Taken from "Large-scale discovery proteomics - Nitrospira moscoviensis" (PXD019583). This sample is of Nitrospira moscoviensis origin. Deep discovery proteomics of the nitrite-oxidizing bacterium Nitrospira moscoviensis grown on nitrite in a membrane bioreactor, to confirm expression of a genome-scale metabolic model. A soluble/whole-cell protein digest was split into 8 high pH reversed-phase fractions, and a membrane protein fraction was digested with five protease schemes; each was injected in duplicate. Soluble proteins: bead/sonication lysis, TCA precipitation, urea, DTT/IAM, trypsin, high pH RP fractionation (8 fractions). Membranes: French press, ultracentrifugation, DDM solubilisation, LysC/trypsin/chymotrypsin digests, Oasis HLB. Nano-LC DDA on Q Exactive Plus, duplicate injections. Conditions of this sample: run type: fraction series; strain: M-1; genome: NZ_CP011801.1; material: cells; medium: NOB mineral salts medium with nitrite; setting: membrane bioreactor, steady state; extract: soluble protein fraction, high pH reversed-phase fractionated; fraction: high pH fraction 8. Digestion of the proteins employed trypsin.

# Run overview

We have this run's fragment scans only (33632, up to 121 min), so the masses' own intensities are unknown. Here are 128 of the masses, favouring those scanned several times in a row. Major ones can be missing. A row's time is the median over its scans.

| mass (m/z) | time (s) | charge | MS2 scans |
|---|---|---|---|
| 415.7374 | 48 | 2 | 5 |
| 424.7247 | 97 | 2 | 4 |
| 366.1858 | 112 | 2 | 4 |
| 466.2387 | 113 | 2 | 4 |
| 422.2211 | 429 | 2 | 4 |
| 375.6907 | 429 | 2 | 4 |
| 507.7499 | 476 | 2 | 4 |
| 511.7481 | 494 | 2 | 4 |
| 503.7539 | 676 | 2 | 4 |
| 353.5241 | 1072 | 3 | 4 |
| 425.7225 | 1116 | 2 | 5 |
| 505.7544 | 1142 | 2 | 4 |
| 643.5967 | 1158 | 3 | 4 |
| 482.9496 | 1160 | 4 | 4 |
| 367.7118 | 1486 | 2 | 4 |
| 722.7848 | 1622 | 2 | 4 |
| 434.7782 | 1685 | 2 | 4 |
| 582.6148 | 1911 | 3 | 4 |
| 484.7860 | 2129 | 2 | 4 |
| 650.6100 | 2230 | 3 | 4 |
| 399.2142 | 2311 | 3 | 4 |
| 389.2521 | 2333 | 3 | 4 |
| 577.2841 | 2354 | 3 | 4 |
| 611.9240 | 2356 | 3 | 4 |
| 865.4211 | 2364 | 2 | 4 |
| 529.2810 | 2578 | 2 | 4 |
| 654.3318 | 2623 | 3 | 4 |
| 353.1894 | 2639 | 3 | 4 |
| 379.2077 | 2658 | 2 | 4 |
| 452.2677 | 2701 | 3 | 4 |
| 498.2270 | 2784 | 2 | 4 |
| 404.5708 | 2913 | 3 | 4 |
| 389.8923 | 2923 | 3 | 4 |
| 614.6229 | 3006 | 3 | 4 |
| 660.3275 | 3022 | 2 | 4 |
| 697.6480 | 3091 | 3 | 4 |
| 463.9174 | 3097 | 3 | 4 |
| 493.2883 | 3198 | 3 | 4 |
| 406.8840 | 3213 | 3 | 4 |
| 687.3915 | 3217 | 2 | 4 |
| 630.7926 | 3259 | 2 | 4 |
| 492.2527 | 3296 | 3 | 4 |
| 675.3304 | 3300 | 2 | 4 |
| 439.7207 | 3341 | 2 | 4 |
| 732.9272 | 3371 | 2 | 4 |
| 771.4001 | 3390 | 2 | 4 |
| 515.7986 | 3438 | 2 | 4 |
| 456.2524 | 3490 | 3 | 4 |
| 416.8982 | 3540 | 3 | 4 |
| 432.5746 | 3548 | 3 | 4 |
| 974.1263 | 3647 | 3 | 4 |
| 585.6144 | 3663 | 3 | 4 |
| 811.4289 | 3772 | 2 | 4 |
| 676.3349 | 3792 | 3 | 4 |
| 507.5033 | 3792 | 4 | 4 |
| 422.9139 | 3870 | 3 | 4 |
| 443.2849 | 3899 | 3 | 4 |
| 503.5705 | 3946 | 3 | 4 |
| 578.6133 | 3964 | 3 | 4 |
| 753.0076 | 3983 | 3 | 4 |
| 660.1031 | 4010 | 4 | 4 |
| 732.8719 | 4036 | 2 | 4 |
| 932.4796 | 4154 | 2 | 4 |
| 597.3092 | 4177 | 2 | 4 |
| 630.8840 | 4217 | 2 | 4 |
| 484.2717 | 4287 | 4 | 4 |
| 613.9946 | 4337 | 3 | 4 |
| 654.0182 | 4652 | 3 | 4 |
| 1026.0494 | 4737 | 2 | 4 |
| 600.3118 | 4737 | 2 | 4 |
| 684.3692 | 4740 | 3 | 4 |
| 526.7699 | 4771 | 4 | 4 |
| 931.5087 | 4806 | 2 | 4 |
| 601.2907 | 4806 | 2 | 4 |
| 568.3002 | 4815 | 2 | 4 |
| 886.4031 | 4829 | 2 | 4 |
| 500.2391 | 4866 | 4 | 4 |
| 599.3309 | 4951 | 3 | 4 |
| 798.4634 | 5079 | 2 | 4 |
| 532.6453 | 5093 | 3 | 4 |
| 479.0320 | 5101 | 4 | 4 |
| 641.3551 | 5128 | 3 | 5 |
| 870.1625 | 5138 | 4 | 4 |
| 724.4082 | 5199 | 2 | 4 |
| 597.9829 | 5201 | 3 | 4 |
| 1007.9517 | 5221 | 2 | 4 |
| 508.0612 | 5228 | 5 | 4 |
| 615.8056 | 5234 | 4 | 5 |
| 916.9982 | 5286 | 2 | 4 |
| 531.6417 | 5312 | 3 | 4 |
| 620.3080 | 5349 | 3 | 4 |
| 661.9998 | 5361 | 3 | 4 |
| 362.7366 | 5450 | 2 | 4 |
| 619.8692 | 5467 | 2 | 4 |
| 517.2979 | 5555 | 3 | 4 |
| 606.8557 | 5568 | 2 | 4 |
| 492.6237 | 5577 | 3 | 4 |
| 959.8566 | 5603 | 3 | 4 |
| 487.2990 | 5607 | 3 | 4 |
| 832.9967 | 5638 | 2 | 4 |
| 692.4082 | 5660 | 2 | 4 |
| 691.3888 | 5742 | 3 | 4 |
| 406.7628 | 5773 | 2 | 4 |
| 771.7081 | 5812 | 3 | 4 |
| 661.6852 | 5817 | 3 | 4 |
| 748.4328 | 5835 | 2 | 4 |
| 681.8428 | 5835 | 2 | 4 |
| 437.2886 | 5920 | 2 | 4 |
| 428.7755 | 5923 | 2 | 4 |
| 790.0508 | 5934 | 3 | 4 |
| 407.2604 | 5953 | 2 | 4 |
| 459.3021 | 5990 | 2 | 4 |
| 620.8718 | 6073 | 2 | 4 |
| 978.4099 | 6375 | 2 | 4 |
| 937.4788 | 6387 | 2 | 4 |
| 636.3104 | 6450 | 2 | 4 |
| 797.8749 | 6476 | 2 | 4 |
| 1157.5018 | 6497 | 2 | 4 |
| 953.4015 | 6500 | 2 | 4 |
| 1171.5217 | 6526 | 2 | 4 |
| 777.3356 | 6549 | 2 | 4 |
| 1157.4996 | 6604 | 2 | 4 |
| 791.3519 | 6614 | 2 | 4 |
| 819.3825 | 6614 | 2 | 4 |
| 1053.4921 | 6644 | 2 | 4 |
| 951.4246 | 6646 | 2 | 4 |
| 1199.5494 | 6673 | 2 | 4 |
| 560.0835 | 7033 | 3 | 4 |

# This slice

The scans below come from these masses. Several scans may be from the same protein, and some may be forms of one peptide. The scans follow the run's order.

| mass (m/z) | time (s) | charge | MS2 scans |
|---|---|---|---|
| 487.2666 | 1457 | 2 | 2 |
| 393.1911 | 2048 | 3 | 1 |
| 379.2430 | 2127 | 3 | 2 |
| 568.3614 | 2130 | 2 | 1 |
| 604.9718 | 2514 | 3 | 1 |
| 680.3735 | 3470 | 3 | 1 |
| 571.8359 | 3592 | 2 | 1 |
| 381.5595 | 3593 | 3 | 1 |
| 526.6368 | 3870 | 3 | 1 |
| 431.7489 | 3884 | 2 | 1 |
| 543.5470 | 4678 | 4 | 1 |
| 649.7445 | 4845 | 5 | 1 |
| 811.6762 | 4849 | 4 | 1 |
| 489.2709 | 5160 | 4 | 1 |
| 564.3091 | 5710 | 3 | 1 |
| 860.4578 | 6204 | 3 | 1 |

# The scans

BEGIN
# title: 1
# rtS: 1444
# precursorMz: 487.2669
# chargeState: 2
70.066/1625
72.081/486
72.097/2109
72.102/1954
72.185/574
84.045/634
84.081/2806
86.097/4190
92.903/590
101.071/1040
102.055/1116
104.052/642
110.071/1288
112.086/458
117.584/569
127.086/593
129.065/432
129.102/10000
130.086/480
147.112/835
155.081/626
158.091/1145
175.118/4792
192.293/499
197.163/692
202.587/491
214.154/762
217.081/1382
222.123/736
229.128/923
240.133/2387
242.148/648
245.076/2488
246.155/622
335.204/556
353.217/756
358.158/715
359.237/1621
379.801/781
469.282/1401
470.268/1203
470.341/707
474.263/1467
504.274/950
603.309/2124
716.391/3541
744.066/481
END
Interpreted peaks:
175.118 → y1+
86.097 → Imm-L/I
716.391 → y6+
84.081 → Imm-K-NH3
240.133 → b2-H2O+
603.309 → y5+
359.237 → y3+
474.263 → y4+
158.091 → y1-NH3+
102.055 → a1+
229.128 → y2-NH3+
353.217 → b3-H2O+
358.158 → int LED
84.045 → Imm-E-H2O
246.155 → y2+
112.086 → Imm-R-NH3
ID: EKLEDLAR 0.99

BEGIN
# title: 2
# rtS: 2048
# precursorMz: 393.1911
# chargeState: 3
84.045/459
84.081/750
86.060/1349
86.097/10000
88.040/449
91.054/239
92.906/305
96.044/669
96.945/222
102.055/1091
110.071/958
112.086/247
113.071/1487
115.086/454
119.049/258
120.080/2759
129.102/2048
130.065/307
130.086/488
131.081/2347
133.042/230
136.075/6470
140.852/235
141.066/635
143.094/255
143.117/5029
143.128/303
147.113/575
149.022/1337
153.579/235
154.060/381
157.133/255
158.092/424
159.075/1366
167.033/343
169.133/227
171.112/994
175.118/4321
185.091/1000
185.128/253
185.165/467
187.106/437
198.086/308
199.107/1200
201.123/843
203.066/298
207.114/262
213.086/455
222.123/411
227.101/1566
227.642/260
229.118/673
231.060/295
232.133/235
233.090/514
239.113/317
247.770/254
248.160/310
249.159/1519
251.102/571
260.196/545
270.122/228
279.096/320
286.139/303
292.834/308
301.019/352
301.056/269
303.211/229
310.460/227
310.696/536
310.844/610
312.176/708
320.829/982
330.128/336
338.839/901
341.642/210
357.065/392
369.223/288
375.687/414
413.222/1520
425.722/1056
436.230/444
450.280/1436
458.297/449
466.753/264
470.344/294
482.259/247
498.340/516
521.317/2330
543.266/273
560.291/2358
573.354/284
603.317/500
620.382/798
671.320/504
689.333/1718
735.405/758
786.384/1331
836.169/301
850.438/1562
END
Interpreted peaks:
86.097 → Imm-L/I
136.075 → Imm-Y
175.118 → y1+
120.080 → Imm-F
560.291 → y4+
689.333 → y5+
413.222 → y3+
249.159 → a2+
786.384 → y6+
102.055 → Imm-E
110.071 → Imm-H
312.176 → y2+
671.320 → y5-H2O+
84.045 → Imm-E-H2O
88.040 → Imm-D
158.092 → y1-NH3+
543.266 → y4-NH3+
207.114 → y3++
112.086 → Imm-R-NH3
ID: LYDPEFTHR 0.98
Probably mixed in: GTGIDDVAFKR, 3+, precursor 393.54. Ions: b2+ 159.075, y2+ 303.211, y3+ 450.280, y4+ 521.317, y5+ 620.382, y6+ 735.405, y7+ 850.438

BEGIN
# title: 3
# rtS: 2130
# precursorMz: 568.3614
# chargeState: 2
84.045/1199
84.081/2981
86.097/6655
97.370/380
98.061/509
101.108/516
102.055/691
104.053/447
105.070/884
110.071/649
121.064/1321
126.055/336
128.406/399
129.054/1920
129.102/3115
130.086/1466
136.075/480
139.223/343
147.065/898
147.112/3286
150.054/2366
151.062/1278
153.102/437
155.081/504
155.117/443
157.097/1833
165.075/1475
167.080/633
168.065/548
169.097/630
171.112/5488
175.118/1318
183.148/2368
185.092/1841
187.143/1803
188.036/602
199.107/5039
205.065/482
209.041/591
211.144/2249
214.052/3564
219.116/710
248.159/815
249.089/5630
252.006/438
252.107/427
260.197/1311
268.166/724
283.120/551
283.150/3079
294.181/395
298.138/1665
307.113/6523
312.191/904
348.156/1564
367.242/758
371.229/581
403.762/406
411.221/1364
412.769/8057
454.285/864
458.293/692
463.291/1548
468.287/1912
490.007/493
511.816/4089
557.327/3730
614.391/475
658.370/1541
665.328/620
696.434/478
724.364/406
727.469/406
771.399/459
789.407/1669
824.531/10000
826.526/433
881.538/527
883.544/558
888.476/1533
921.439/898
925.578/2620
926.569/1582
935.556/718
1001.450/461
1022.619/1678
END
Interpreted peaks:
824.531 → y7+
412.769 → y7++
86.097 → Imm-L/I
511.816 → y9++
147.112 → y1+
129.102 → y1-H2O+
84.081 → Imm-K-NH3
925.578 → y8+
183.148 → a2+
211.144 → b2+
468.287 → int TPLR
1022.619 → y9+
463.291 → y8++
130.086 → y1-NH3+
312.191 → b3+
454.285 → y8-H2O++
248.159 → y2+
367.242 → int PLR
458.293 → y4+
101.108 → Imm-K
614.391 → y5+
727.469 → y6+
403.762 → y7-H2O++
294.181 → b3-H2O+
ID: IPTPLRPLTK 0.99

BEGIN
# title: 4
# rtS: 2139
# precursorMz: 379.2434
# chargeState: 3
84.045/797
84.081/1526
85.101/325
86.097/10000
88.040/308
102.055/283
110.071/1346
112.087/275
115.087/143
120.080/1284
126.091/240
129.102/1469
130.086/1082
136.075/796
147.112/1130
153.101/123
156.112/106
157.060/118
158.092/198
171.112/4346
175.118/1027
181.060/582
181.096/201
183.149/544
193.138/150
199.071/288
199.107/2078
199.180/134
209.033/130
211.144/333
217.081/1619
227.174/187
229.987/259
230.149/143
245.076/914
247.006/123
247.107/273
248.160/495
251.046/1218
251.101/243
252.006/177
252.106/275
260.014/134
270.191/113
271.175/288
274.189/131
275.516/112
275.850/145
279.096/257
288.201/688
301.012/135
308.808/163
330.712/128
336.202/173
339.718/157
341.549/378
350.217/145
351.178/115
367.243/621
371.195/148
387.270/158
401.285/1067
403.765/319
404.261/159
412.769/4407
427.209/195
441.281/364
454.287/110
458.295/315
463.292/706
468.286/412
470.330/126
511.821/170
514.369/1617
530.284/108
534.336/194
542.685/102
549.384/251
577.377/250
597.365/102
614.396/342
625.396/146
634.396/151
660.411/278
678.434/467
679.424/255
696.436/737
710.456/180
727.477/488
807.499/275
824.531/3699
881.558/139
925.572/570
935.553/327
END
The same neutral mass as scan 3, in a different charge state and at about the same time. Recurring here: scan 3's y4+, y5+, y6+, y7+, y7++, y8+, y8++ and y9++.
Interpreted peaks:
86.097 → Imm-L/I
412.769 → y7++
171.112 → int PT-CO
824.531 → y7+
199.107 → int PT
84.081 → Imm-K-NH3
129.102 → y1-H2O+
147.112 → y1+
130.086 → y1-NH3+
463.292 → y8++
367.243 → int PLR
925.572 → y8+
183.149 → a2+
248.160 → y2+
727.477 → y6+
678.434 → b6+
341.549 → y9+++
614.396 → y5+
211.144 → b2+
403.765 → y7-H2O++
458.295 → y4+
660.411 → b6-H2O+
807.499 → y7-NH3+
112.087 → Imm-R-NH3
577.377 → int PLRPL
181.096 → int PT-H2O
710.456 → y6-NH3+
511.821 → y9++
404.261 → y7-NH3++
339.718 → b6++
230.149 → y2-H2O+
330.712 → b6-H2O++
270.191 → int LR
275.516 → y7+++
454.287 → y8-H2O++
597.365 → y5-NH3+
ID: IPTPLRPLTK 0.99

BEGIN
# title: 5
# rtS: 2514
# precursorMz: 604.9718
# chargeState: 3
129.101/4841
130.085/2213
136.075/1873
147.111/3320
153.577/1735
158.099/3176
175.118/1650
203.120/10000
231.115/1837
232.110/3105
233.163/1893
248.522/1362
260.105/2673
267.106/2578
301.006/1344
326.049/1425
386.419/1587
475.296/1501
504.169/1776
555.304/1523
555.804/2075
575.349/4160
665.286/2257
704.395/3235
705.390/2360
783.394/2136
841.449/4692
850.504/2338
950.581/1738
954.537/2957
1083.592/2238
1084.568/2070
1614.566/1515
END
Interpreted peaks:
203.120 → a2+
841.449 → y7+
575.349 → y5+
704.395 → y6+
954.537 → y8+
267.106 → int HE
1083.592 → y9+
783.394 → y13-NH3++
136.075 → Imm-Y
231.115 → b2+
175.118 → y1+
ID: MVQAYHEIHETVLSR 0.99

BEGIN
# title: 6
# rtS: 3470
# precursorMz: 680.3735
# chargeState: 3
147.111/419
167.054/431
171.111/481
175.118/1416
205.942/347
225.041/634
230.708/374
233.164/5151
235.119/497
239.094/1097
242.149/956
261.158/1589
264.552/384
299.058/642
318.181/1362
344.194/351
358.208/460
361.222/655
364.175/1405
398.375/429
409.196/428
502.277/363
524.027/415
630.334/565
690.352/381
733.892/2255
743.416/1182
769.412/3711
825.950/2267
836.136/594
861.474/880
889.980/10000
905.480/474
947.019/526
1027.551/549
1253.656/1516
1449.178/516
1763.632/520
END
Interpreted peaks:
889.980 → y17++
233.164 → a2+
769.412 → y14++
825.950 → y15++
733.892 → y13++
261.158 → b2+
1253.656 → y11+
175.118 → y1+
318.181 → b3+
743.416 → y6+
242.149 → int LQ
861.474 → y16++
630.334 → y5+
1027.551 → y9+
171.111 → int LG
502.277 → y4+
ID: FLGALAGRPENAVLQQQAR 0.99

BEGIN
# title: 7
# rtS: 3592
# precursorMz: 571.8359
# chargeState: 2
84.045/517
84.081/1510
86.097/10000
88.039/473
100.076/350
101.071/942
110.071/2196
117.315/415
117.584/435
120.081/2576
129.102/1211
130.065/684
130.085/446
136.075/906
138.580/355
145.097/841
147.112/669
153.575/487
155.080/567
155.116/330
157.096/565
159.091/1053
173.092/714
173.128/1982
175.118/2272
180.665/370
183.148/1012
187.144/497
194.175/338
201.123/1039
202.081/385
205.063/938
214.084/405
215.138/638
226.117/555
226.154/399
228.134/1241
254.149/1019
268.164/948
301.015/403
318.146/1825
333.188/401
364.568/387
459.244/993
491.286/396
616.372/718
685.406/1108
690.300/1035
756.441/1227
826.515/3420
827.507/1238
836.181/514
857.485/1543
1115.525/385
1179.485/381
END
Interpreted peaks:
86.097 → Imm-L/I
120.081 → Imm-F
175.118 → y1+
110.071 → Imm-H
857.485 → y7+
756.441 → y6+
685.406 → y5+
459.244 → y3+
268.164 → b3-H2O+
145.097 → a2+
173.092 → b2+
215.138 → int TL
155.080 → b2-H2O+
187.144 → int TL-CO
ID: ATLTALIHFR 0.99

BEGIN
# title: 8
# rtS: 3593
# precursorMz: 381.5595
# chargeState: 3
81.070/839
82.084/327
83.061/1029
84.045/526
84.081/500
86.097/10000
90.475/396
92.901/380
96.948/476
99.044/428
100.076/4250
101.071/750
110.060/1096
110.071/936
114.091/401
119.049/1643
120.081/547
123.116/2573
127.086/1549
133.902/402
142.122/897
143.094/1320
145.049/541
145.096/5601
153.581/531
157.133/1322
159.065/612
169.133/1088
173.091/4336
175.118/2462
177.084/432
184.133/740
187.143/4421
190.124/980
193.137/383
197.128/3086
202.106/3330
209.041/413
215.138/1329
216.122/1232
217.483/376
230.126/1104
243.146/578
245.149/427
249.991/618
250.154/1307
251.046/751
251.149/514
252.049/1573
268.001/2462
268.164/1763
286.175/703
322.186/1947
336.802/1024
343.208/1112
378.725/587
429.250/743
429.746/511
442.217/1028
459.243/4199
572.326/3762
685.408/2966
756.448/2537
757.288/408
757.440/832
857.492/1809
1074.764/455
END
Same neutral mass as scan 7, in a different charge state and at about the same time. Shared peaks include that scan's b2+, y1+, y3+, y5+, y6+ and y7+.
Interpreted peaks:
86.097 → Imm-L/I
145.096 → a2+
187.143 → int TL-CO
173.091 → b2+
459.243 → y3+
572.326 → y4+
197.128 → int TL-H2O
685.408 → y5+
756.448 → y6+
175.118 → y1+
322.186 → y2+
857.492 → y7+
268.164 → b3-H2O+
215.138 → int TL
343.208 → y5++
230.126 → y3++
442.217 → y3-NH3+
110.071 → Imm-H
429.250 → y7++
286.175 → b3+
378.725 → y6++
120.081 → Imm-F
251.149 → int IH
ID: ATLTALIHFR 0.99

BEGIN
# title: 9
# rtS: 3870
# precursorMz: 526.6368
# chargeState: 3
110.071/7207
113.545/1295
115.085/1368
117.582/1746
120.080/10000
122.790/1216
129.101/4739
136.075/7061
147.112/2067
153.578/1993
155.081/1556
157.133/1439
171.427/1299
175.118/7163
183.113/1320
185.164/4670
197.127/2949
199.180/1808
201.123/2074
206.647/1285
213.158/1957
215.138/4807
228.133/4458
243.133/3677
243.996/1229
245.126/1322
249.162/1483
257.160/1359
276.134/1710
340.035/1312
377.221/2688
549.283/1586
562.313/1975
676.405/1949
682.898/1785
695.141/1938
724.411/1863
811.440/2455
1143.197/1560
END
Interpreted peaks:
110.071 → Imm-H
175.118 → y1+
215.138 → a2+
243.133 → b2+
811.440 → y7+
562.313 → y10++
724.411 → y6+
ID: ELLVLAQSHADLIR 0.90

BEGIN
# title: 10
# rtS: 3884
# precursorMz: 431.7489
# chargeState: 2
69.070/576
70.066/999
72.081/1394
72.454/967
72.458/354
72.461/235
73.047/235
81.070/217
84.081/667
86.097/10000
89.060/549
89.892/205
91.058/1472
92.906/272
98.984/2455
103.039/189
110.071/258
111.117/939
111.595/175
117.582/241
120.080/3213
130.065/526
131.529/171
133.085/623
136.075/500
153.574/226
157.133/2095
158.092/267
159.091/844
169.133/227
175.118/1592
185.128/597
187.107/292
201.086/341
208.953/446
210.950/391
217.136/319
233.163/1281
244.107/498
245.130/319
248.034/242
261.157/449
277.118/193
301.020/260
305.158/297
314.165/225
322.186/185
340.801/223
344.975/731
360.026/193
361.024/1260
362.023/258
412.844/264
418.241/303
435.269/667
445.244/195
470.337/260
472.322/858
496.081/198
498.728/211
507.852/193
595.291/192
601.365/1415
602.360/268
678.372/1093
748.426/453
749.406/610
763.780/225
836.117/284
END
Interpreted peaks:
86.097 → Imm-L/I
120.080 → Imm-F
157.133 → a2+
175.118 → y1+
233.163 → int IF-CO
678.372 → y5+
159.091 → Imm-W
435.269 → y3+
749.406 → y6+
185.128 → b2+
244.107 → int GW
261.157 → int IF
418.241 → y3-NH3+
305.158 → y2-NH3+
158.092 → y1-NH3+
322.186 → y2+
ID: LAGWIFR 0.99

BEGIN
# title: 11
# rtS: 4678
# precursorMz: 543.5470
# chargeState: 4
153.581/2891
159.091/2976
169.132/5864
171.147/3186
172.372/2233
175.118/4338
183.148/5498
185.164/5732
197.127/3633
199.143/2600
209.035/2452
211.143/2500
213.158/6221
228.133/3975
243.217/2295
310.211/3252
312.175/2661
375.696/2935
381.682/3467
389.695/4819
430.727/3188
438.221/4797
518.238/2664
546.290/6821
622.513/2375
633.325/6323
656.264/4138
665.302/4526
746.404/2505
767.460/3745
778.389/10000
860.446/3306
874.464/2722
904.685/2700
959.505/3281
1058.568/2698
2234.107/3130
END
Interpreted peaks: no ion series assigned
ID: no reliable match

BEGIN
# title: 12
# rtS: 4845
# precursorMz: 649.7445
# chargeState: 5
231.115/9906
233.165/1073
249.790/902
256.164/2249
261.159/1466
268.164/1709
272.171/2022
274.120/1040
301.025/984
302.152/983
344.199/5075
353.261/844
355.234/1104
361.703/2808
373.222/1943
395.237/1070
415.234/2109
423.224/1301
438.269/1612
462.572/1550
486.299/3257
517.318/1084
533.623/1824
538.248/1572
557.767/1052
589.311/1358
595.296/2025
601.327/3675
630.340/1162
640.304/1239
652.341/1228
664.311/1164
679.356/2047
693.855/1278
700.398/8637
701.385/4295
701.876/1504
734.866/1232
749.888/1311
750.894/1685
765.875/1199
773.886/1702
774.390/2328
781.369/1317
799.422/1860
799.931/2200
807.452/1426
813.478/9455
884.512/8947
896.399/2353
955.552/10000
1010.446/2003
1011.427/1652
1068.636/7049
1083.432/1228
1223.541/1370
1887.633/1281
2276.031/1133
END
Interpreted peaks:
896.399 → y7+
774.390 → y13++ isotope
799.931 → b16++ isotope
1010.446 → y8+
799.422 → b16++
773.886 → y13++
538.248 → y4+
1223.541 → y10+
781.369 → y6+
423.224 → y3+
630.340 → b13-NH3++
ID: VPVAIFGHIGNGNAHIVPLLNVNDDKDFEK via the M+2 peak 0.85

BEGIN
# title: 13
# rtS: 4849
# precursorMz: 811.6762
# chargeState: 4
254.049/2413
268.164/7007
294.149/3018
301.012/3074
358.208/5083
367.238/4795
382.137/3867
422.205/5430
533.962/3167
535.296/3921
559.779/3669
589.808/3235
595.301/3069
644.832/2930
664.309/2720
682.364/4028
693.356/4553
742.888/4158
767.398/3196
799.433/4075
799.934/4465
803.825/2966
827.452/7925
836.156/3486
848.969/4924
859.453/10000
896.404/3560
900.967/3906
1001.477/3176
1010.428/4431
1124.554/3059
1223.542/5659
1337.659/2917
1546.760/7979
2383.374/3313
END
Interpreted peaks:
1546.760 → y13+
268.164 → int PVA
1223.542 → y10+
848.969 → b17++
367.238 → b4+
799.934 → b16++ isotope
1010.428 → y8+
742.888 → b15++
799.433 → b16++
896.404 → y7+
ID: VPVAIFGHIGNGNAHIVPLLNVNDDKDFEK via the M+1 peak 0.60

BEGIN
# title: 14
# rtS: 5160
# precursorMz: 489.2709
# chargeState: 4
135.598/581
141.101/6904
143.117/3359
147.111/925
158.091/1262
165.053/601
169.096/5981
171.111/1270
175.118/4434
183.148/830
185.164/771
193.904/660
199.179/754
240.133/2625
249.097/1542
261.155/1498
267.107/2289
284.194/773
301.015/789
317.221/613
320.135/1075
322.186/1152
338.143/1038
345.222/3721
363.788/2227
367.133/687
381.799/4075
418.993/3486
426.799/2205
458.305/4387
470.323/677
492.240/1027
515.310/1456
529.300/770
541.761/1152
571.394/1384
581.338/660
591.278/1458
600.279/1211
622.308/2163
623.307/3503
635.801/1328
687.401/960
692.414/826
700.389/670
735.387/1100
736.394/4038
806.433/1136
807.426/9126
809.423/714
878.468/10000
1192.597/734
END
Interpreted peaks:
175.118 → y1+
458.305 → y4+
345.222 → y3+
267.107 → b2+
249.097 → b2-H2O+
591.278 → b10-H2O++
571.394 → y5+
635.801 → b11++
158.091 → y1-NH3+
600.279 → b10++
320.135 → b3-H2O+
338.143 → b3+
284.194 → int LLG
ID: EHAFQDRPFAALLLGLR 0.99

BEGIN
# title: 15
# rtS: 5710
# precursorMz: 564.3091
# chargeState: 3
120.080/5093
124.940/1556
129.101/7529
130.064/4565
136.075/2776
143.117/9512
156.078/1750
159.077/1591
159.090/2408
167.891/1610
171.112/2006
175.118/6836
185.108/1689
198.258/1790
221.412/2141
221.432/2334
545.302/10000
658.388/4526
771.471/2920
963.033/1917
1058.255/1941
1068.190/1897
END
Interpreted peaks: no ion series assigned
ID: none found

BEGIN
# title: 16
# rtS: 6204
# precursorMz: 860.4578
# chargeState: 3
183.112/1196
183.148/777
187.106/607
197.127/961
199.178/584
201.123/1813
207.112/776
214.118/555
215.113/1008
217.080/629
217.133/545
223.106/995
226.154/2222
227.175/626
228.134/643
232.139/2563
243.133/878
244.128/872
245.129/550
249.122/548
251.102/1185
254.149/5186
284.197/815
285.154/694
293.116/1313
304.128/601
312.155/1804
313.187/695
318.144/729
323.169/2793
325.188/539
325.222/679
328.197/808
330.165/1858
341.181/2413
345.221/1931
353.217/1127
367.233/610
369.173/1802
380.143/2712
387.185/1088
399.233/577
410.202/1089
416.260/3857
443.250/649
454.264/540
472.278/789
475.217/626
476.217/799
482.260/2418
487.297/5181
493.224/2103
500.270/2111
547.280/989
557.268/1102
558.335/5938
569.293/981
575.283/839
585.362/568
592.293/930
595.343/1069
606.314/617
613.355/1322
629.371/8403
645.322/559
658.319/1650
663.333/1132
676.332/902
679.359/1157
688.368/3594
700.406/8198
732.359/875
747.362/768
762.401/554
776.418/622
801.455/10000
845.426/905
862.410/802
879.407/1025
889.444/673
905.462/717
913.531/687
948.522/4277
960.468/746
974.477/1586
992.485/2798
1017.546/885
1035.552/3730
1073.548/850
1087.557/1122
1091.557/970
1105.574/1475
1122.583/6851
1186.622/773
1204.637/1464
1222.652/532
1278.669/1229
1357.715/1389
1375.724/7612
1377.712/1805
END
Interpreted peaks:
801.455 → y9+
629.371 → y7+
700.406 → y8+
1375.724 → y15+
1122.583 → y12+
558.335 → y6+
254.149 → int VPG
487.297 → y5+
948.522 → y10+
416.260 → y4+
1035.552 → y11+
688.368 → y15++
992.485 → b9+
380.143 → int SYE
232.139 → y2+
482.260 → b5-H2O+
341.181 → int PGVS
500.270 → b5+
493.224 → int ISYE
345.221 → y3+
330.165 → b3+
201.123 → b2+
312.155 → b3-H2O+
974.477 → b9-H2O+
1105.574 → b10+
1204.637 → b11+
1357.715 → y15-H2O+
613.355 → b6+
1278.669 → y14+
183.112 → b2-H2O+
251.102 → int SY
679.359 → y15-H2O++
353.217 → int VPGV
1087.557 → b10-H2O+
387.185 → int SELG
595.343 → b6-H2O+
215.113 → y2-NH3+
223.106 → int SY-CO
197.127 → int VP
1017.546 → y11-H2O+
243.133 → int EL
244.128 → int GVS
575.283 → int PGVSSF
284.197 → int LGI
328.197 → y3-NH3+
472.278 → a5+
1186.622 → b11-H2O+
313.187 → int AALG
285.154 → int AAAA
443.250 → b4+
217.080 → int SE
367.233 → int IVPG
187.106 → int VS
399.233 → y4-NH3+
585.362 → a6+
214.118 → int AAA
249.122 → int FT
ID: LSELGISYEIVPGVSSFTAAAAALGR 0.99

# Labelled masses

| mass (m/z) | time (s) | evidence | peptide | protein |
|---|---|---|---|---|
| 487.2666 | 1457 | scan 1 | EKLEDLAR | cobM |
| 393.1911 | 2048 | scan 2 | LYDPEFTHR | cobM |
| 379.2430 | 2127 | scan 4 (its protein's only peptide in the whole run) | IPTPLRPLTK | Molybdopterin synthase sulfur carrier subunit (A0A0K2GCY2) (rests on one peptide) |
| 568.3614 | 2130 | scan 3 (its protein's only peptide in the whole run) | IPTPLRPLTK | Molybdopterin synthase sulfur carrier subunit (A0A0K2GCY2) (rests on one peptide) |
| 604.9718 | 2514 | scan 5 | MVQAYHEIHETVLSR | D-lactate dehydrogenase (cytochrome) (A0A0K2GBE0) |
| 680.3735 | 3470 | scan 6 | FLGALAGRPENAVLQQQAR | miaA |
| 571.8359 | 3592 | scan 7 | ATLTALIHFR | D-lactate dehydrogenase (cytochrome) (A0A0K2GBE0) |
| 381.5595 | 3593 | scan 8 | ATLTALIHFR | D-lactate dehydrogenase (cytochrome) (A0A0K2GBE0) |
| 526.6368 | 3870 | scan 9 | ELLVLAQSHADLIR | D-lactate dehydrogenase (cytochrome) (A0A0K2GBE0) |
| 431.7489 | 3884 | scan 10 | LAGWIFR | D-lactate dehydrogenase (cytochrome) (A0A0K2GBE0) |
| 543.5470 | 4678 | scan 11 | unlabelled | - |
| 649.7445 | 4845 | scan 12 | VPVAIFGHIGNGNAHIVPLLNVNDDKDFEK via the M+2 peak | D-lactate dehydrogenase (cytochrome) (A0A0K2GBE0) |
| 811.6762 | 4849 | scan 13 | VPVAIFGHIGNGNAHIVPLLNVNDDKDFEK via the M+1 peak (uncertain) | D-lactate dehydrogenase (cytochrome) (A0A0K2GBE0), if the peptide is right |
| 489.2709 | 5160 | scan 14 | EHAFQDRPFAALLLGLR | miaA |
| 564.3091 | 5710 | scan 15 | unlabelled | - |
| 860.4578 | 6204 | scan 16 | LSELGISYEIVPGVSSFTAAAAALGR | cobM |

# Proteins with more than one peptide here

- Scans 1, 2 and 16: 3 peptides of Precorrin-4 C(11)-methyltransferase (cobM, A0A0K2GAQ3). These scans cover residues 97-122, 148-155 and 238-246 of its 263 residues.
- Scans 5, 7, 8, 9, 10 and 12: 5 peptides of D-lactate dehydrogenase (cytochrome) (NITMOv2_1866, A0A0K2GBE0). These scans cover residues 225-238, 294-303, 444-488 and 634-640 of its 965 residues. Scan 13 may belong here too.
- Scans 6 and 14: 2 peptides of tRNA dimethylallyltransferase (miaA, A0A0K2GGJ2). These scans cover residues 188-204 and 316-334 of its 339 residues.